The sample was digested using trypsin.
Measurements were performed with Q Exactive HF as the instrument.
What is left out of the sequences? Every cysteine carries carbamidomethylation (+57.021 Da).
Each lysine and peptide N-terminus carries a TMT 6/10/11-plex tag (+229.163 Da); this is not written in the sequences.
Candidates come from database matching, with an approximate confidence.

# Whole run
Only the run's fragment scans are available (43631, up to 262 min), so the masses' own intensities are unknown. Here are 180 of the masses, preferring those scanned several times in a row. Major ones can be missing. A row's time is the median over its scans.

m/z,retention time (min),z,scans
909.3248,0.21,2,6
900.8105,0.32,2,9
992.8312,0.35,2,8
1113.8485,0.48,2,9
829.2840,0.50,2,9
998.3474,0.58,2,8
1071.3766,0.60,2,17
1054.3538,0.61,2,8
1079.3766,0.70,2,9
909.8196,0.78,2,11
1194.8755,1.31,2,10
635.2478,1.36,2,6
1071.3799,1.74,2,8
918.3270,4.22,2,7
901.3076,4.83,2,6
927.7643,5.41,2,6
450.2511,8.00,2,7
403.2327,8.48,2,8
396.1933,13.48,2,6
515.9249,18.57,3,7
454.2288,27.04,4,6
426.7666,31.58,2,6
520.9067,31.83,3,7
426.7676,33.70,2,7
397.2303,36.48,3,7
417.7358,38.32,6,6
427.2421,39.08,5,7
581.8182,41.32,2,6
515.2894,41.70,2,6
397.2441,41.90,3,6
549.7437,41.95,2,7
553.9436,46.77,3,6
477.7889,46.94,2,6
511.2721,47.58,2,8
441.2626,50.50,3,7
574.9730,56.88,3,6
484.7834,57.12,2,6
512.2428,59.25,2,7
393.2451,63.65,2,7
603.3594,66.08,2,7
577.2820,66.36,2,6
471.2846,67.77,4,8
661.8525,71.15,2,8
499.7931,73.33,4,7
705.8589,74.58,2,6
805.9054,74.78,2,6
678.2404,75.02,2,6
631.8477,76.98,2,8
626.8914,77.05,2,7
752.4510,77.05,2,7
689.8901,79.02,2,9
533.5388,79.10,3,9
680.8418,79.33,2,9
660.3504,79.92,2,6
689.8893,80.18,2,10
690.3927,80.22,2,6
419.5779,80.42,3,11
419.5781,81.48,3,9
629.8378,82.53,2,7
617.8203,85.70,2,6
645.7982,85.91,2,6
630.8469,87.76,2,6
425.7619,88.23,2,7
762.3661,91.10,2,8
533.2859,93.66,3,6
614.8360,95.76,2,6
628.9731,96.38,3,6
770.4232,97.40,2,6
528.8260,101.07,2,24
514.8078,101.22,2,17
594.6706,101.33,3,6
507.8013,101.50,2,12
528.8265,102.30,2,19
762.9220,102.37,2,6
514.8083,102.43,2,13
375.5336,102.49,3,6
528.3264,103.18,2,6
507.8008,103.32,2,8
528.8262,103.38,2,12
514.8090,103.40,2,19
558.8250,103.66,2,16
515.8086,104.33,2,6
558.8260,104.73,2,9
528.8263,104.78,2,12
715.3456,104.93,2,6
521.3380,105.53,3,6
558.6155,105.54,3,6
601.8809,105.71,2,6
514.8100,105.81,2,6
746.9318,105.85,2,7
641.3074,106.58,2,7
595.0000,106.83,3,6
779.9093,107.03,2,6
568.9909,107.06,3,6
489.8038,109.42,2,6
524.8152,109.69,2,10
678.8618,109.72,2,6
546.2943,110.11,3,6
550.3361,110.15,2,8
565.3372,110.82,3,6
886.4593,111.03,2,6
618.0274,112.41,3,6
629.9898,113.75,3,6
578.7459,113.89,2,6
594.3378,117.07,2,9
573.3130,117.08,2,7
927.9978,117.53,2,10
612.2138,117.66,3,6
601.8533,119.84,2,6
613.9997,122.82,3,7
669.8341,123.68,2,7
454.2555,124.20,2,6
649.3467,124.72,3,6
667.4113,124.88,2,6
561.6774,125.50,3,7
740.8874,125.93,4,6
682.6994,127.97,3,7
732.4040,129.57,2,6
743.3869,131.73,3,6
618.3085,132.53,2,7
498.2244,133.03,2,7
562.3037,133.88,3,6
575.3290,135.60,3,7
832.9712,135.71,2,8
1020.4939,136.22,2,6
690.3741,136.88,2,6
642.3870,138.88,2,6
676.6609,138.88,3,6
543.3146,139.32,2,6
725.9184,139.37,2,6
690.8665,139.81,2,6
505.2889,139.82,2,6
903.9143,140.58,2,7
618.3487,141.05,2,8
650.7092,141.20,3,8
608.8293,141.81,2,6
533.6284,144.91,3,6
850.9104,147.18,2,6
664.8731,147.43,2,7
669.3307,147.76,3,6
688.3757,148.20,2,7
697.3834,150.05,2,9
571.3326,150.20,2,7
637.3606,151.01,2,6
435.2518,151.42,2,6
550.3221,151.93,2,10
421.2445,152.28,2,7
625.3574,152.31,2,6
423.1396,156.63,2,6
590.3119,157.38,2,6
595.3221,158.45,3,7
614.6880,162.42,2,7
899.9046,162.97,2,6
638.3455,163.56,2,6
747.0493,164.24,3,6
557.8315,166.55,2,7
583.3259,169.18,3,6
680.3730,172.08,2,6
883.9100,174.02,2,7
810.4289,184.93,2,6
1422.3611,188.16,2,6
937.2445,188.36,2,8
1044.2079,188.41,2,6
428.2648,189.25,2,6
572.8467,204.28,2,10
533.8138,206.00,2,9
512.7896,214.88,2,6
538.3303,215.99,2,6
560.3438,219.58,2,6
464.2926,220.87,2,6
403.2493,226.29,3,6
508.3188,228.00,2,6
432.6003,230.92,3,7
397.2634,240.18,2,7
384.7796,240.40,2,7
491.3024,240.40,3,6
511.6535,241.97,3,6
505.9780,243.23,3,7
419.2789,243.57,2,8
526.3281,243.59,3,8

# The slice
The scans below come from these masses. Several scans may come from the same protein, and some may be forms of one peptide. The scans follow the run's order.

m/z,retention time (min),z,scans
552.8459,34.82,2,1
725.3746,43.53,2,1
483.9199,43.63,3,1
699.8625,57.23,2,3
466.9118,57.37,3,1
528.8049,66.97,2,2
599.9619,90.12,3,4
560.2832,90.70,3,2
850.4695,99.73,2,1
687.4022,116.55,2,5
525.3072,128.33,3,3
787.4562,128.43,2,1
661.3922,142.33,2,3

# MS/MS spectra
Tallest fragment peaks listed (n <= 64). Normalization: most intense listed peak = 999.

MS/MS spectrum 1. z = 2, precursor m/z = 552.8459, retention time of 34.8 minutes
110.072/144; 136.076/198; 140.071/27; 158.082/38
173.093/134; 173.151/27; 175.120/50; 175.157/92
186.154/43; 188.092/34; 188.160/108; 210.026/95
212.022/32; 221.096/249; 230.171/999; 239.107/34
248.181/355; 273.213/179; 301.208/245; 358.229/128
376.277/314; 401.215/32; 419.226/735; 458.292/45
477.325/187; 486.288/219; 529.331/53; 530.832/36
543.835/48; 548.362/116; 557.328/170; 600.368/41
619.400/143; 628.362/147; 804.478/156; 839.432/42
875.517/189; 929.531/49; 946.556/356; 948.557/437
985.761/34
Rank 1: AGQAATK [high]
Ion assignments:
intact tag	230.171
a1	273.213
b1	301.208
b2	358.229
y1	376.277
a3	458.292
y2	477.325
b3	486.288
a4	529.331
p-H2O^2	543.835
y3	548.362
b4	557.328
a5	600.368
y4	619.400
b5	628.362
y6	804.478

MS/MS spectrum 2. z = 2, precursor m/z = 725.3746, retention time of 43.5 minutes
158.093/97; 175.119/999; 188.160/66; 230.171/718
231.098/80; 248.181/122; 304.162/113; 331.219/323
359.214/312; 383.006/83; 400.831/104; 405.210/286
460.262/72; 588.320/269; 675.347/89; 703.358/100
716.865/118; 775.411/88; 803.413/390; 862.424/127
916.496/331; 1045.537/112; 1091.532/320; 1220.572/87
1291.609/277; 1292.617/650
Rank 1: ETQSQLETER [high]
Ion assignments:
y1-NH3	158.093
y1	175.119
intact tag	230.171
internal-ET	231.098
y2	304.162
a1	331.219
b1	359.214
y3	405.210
b2	460.262
b3	588.320
b4	675.347
p-NH3^2	716.865
a5	775.411
b5	803.413
y7	862.424
b6	916.496
b7	1045.537
y9	1091.532

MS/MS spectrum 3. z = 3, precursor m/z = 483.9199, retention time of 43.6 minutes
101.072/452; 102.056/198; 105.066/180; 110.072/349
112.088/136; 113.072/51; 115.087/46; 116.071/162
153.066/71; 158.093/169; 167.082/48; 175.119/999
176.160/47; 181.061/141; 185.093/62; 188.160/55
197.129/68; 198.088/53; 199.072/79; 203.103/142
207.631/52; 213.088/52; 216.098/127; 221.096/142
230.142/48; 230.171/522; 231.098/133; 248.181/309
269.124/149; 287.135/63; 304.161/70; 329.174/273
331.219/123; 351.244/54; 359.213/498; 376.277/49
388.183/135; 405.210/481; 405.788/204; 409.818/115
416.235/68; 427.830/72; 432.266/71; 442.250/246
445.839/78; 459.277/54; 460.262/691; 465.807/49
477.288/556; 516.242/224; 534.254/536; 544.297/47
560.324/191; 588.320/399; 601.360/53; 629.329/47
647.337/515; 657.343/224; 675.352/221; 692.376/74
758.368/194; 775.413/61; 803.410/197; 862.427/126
The same neutral mass as scan 2, at another charge and at about the same time. Shared peaks include that scan's b2, b3, b4, b5, y1, y2, y3 and y7.
Rank 1: ETQSQLETER [high]
Ion assignments:
imm. Q	101.072
imm. E	102.056
imm. R-NH3	112.088
y1-NH3	158.093
y1	175.119
internal-QS-H2O	198.088
internal-ET-CO	203.103
internal-ET-H2O	213.088
internal-QS	216.098
intact tag	230.171
internal-ET	231.098
y2-NH3	287.135
y2	304.161
a1	331.219
b1	359.213
y3-NH3	388.183
y3	405.210
a2	432.266
b2-H2O	442.250
b2	460.262
y4-H2O	516.242
y4	534.254
a3	560.324
b3	588.320
y5-H2O	629.329
y5	647.337
b4-H2O	657.343
b4	675.352
y6-NH3	758.368
a5	775.413
b5	803.410
y7	862.427

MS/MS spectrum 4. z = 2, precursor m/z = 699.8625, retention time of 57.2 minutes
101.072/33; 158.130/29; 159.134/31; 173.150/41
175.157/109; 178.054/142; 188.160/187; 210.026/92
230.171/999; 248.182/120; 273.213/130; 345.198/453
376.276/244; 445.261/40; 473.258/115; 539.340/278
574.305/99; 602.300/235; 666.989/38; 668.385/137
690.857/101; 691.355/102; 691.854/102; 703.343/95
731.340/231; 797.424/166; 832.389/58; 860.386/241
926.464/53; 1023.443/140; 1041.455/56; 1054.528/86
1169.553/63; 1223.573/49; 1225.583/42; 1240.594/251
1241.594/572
Rank 1: DQEEEYK [high]
Ion assignments:
imm. Q	101.072
intact tag	230.171
b1	345.198
y1	376.276
a2	445.261
b2	473.258
y2	539.340
a3	574.305
b3	602.300
y3	668.385
p-H2O^2	690.857
p-NH3^2	691.355
p-NH3^2 13C	691.854
a4	703.343
b4	731.340
y4	797.424
a5	832.389
b5	860.386
y5	926.464
b6	1023.443
y6	1054.528

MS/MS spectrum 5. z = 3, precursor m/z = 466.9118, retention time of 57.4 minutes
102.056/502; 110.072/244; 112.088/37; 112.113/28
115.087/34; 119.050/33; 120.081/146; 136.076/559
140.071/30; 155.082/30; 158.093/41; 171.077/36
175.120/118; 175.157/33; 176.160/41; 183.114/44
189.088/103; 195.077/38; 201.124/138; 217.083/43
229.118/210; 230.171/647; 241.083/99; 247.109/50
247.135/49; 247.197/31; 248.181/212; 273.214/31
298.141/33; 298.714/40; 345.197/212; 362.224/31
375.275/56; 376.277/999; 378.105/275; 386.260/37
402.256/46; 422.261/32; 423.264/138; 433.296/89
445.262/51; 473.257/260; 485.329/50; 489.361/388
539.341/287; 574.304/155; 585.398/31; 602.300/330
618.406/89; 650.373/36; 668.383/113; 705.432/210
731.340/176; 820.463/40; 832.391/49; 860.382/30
Same neutral mass as scan 4, in a different charge state and at about the same time. The peaks in common include that scan's b1, b2, b3, b4, b5, y1, y2 and y3.
Rank 1: DQEEEYK [high]
Ion assignments:
imm. E	102.056
imm. Y	136.076
intact tag	230.171
b1	345.197
y1	376.277
a2	445.262
b2	473.257
y2	539.341
a3	574.304
b3	602.300
y3-H2O	650.373
y3	668.383
b4	731.340
a5	832.391
b5	860.382

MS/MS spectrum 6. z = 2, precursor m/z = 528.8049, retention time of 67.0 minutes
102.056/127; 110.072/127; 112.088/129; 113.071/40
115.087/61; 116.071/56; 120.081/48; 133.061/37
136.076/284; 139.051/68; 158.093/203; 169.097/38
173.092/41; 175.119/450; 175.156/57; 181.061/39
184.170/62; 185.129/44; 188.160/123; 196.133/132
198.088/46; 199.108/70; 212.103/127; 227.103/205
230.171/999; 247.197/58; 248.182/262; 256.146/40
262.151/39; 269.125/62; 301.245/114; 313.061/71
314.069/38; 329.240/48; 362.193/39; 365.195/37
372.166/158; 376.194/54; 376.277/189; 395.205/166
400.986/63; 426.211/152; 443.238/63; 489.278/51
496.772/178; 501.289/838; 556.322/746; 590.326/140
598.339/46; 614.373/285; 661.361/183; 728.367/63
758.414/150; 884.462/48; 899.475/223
Rank 1: VGDLPNGR [fairly high]
Ion assignments:
imm. R-NH3	112.088
y1-NH3	158.093
y1	175.119
intact tag	230.171
internal-PNG	269.125
a1	301.245
b1	329.240
y4-NH3	426.211
y4	443.238
b3	501.289
y5	556.322
b4	614.373
y7	728.367

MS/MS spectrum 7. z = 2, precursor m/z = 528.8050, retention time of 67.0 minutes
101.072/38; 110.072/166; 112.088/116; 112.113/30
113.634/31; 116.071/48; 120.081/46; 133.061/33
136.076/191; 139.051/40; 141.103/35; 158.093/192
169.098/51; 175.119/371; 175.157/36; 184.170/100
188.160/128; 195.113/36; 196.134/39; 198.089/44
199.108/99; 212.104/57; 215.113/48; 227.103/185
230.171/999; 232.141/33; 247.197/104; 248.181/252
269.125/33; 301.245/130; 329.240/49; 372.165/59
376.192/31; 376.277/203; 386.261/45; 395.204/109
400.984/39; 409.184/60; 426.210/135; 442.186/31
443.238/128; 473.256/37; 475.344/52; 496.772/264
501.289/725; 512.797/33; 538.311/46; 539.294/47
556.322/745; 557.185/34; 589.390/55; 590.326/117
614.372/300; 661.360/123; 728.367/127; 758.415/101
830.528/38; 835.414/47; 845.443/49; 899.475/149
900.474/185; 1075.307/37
The same precursor as scan 6 and at about the same time. The peaks in common include scan 6's b1, b3, b4, y1, y4, y5 and y7.
Rank 1: VGDLPNGR [high]
Ion assignments:
imm. R-NH3	112.088
y1-NH3	158.093
y1	175.119
y2-NH3	215.113
intact tag	230.171
y2	232.141
internal-PNG	269.125
a1	301.245
b1	329.240
b2	386.261
y4-NH3	426.210
y4	443.238
b3	501.289
y5-NH3	539.294
y5	556.322
b4	614.372
y7	728.367

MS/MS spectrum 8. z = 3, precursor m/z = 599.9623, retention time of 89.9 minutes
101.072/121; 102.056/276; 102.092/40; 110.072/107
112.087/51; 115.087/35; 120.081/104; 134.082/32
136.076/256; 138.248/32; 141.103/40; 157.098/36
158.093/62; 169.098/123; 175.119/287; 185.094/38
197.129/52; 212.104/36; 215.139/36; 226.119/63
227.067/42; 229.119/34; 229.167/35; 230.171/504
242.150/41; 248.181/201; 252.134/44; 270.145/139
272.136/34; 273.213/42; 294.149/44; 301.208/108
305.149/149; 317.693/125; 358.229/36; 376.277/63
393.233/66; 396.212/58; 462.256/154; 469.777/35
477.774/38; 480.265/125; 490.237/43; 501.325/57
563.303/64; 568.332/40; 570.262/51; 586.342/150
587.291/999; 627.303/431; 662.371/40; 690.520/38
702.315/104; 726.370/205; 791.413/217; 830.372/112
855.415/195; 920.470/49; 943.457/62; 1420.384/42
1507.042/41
Rank 1: YSM[Oxidation]VELQDPNSNR [high]
Ion assignments:
imm. Q	101.072
imm. E	102.056
imm. R-NH3	112.087
imm. Y	136.076
y1-NH3	158.093
y1	175.119
internal-PN	212.104
internal-VE	229.119
intact tag	230.171
internal-LQ	242.150
y2-NH3	272.136
y5^2	294.149
b1	393.233
b2-H2O	462.256
b2	480.265
y4	490.237
b3-CH4SO	563.303
y5-NH3	570.262
y5	587.291
b3	627.303
b4-CH4SO	662.371
y6	702.315
b4	726.370
b5-CH4SO	791.413
y7	830.372
b5	855.415
y8	943.457

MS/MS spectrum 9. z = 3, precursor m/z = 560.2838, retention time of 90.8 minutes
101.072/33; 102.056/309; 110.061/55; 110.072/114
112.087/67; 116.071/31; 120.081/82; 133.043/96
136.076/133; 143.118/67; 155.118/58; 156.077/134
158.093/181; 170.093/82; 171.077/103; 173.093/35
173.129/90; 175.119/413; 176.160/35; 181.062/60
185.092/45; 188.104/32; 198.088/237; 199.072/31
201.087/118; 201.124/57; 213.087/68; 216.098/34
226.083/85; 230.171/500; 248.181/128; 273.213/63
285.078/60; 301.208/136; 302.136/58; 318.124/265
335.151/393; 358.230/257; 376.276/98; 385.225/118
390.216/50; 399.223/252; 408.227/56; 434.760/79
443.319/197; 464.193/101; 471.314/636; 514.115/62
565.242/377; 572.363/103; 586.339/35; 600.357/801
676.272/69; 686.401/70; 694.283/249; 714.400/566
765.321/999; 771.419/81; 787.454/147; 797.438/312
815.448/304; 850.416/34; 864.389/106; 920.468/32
Rank 1: AGLENTVAETECR [high]
Ion assignments:
imm. E	102.056
imm. R-NH3	112.087
imm. C(cam)	133.043
y1-NH3	158.093
internal-AE-CO	173.093
internal-TV-CO	173.129
y1	175.119
internal-NT-CO	188.104
internal-NT-H2O	198.088
internal-AE	201.087
internal-TV	201.124
internal-NT	216.098
intact tag	230.171
a1	273.213
b1	301.208
internal-AET	302.136
y2-NH3	318.124
y2	335.151
b2	358.230
a3	443.319
y3	464.193
b3	471.314
y4	565.242
a4	572.363
b4	600.357
y5-H2O	676.272
a5	686.401
y5	694.283
b5	714.400
y6	765.321
a6	787.454
b6-H2O	797.438
b6	815.448
y7	864.389

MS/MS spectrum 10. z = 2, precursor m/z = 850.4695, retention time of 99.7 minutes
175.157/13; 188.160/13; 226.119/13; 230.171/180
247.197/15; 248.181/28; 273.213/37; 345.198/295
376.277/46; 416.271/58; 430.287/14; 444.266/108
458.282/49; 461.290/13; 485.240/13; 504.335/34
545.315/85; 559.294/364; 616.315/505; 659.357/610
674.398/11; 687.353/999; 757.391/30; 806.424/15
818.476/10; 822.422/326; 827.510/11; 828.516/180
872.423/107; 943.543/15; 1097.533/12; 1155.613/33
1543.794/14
Rank 1: DLSPDDPQVQK [high]
Ion assignments:
intact tag	230.171
b1	345.198
y1	376.277
a2	430.287
b2	458.282
y2	504.335
b3	545.315
b5	757.391
y5	828.516
b6	872.423
y6	943.543
b8	1097.533
y8	1155.613

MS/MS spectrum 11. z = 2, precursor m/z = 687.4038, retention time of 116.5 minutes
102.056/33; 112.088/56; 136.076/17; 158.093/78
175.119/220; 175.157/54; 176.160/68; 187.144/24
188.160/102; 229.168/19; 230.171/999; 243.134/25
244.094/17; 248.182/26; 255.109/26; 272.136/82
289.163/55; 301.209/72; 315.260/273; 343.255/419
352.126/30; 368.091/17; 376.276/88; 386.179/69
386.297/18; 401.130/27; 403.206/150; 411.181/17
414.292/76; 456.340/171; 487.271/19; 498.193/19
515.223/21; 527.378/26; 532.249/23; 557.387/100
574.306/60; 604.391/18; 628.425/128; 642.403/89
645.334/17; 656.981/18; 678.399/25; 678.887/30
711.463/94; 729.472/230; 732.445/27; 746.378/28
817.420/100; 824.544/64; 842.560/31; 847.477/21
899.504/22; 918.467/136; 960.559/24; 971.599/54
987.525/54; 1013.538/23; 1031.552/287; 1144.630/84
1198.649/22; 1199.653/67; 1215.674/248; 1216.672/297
Rank 1: ILTATIENNR [high]
Ion assignments:
imm. E	102.056
imm. R-NH3	112.088
y1-NH3	158.093
y1	175.119
intact tag	230.171
internal-IE	243.134
internal-EN	244.094
y2-NH3	272.136
y2	289.163
a1	315.260
b1	343.255
y3-NH3	386.179
y3	403.206
b2	456.340
y4-NH3	515.223
y4	532.249
b3	557.387
b4	628.425
y5	645.334
p-H2O^2	678.399
p-NH3^2	678.887
b5-H2O	711.463
b5	729.472
y6	746.378
y7	817.420
b6-H2O	824.544
b6	842.560
y8	918.467
b7	971.599
y9-H2O	1013.538
y9	1031.552
Probably mixed in: ALIDQEVK (2+), giving y1 376.276, b2 414.292, b3 527.378, y3 604.391, b4 642.403, y4 732.445, y5 847.477, b6 899.504, y6 960.559

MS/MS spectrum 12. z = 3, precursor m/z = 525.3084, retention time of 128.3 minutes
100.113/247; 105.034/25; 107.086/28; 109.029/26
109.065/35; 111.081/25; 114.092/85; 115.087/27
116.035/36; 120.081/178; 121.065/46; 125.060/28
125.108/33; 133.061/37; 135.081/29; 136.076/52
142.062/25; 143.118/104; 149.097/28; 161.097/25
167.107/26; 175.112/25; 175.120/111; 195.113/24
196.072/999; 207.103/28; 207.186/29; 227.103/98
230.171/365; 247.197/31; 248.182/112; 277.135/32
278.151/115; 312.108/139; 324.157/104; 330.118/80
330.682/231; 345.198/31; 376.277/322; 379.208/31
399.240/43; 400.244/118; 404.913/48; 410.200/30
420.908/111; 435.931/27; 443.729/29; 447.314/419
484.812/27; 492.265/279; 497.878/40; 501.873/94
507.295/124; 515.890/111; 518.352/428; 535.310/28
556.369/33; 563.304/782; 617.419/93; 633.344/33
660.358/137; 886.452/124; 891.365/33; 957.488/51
Rank 1: FDAPPEAVAAK [high]
Ion assignments:
imm. F	120.081
internal-PP	195.113
internal-PE	227.103
intact tag	230.171
internal-PPE	324.157
y1	376.277
y6-H2O^2	400.244
y2	447.314
b2	492.265
y3	518.352
a3	535.310
b3	563.304
y4	617.419
b4	660.358
b6	886.452
b7	957.488

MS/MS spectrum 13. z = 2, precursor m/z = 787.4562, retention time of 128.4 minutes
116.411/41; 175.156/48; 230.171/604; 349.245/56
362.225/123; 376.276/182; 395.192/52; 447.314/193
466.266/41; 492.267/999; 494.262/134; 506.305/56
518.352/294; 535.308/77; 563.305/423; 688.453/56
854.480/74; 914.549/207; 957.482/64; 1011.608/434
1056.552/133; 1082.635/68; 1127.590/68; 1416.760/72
Same neutral mass as scan 12, in a different charge state and at about the same time. The peaks in common include scan 12's b2, b3, b7, y1, y2 and y3.
Rank 1: FDAPPEAVAAK [high]
Ion assignments:
intact tag	230.171
a1	349.245
y1	376.276
internal-APPE	395.192
y2	447.314
b2	492.267
internal-PPEAV	494.262
y8^2	506.305
y3	518.352
a3	535.308
b3	563.305
y5	688.453
y7	914.549
b7	957.482
y8	1011.608
b8	1056.552
y9	1082.635
b9	1127.590

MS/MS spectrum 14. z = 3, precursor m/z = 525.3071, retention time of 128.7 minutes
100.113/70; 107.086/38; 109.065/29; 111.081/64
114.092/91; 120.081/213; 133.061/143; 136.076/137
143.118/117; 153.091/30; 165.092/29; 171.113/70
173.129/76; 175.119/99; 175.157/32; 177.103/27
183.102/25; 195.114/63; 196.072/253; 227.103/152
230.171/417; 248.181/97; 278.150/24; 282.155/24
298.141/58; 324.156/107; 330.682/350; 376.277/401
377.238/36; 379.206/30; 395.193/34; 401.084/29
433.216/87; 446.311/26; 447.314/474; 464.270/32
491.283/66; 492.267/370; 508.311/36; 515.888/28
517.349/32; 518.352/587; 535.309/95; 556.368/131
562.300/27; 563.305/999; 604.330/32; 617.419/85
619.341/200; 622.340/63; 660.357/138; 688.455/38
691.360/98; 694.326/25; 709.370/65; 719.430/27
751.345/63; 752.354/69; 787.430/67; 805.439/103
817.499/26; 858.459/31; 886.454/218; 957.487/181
Same neutral mass as scan 13, in a different charge state and at about the same time. The peaks in common include scan 13's b2, b3, b7, y1, y2, y3 and y5.
Rank 1: FDAPPEAVAAK [high]
Ion assignments:
imm. F	120.081
internal-AV-CO	143.118
internal-AV	171.113
internal-PP	195.114
internal-PE	227.103
intact tag	230.171
internal-PEA	298.141
internal-PPE	324.156
y1	376.277
b1	377.238
internal-APPE	395.193
y2	447.314
a2	464.270
b2	492.267
y3	518.352
a3	535.309
b3	563.305
y4	617.419
b4	660.357
y5	688.455
y6	817.499
a6	858.459
b6	886.454
b7	957.487

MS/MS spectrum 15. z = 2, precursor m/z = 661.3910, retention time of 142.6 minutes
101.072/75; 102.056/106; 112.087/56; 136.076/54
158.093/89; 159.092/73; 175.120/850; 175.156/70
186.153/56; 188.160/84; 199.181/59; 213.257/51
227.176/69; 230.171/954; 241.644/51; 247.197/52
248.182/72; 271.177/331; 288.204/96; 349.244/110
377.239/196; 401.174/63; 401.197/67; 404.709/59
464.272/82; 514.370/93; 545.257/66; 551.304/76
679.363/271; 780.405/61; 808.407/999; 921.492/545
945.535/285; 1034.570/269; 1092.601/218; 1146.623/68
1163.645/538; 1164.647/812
Rank 1: FSSQELILR [high]
Ion assignments:
imm. Q	101.072
imm. E	102.056
imm. R-NH3	112.087
y1-NH3	158.093
y1	175.120
internal-LI-CO	199.181
internal-LI	227.176
intact tag	230.171
y2-NH3	271.177
y2	288.204
a1	349.244
b1	377.239
b2	464.272
y4	514.370
b3	551.304
b4	679.363
a5	780.405
b5	808.407
b6	921.492
y8	945.535
b7	1034.570

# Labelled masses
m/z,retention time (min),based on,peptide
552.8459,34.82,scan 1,AGQAATK
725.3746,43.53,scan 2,ETQSQLETER
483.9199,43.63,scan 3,ETQSQLETER
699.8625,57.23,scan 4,DQEEEYK
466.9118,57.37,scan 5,DQEEEYK
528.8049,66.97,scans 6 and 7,VGDLPNGR
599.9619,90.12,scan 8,YSM[Oxidation]VELQDPNSNR
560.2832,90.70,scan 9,AGLENTVAETECR
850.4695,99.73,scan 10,DLSPDDPQVQK
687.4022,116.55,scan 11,ILTATIENNR
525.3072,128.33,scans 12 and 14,FDAPPEAVAAK
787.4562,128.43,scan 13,FDAPPEAVAAK
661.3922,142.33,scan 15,FSSQELILR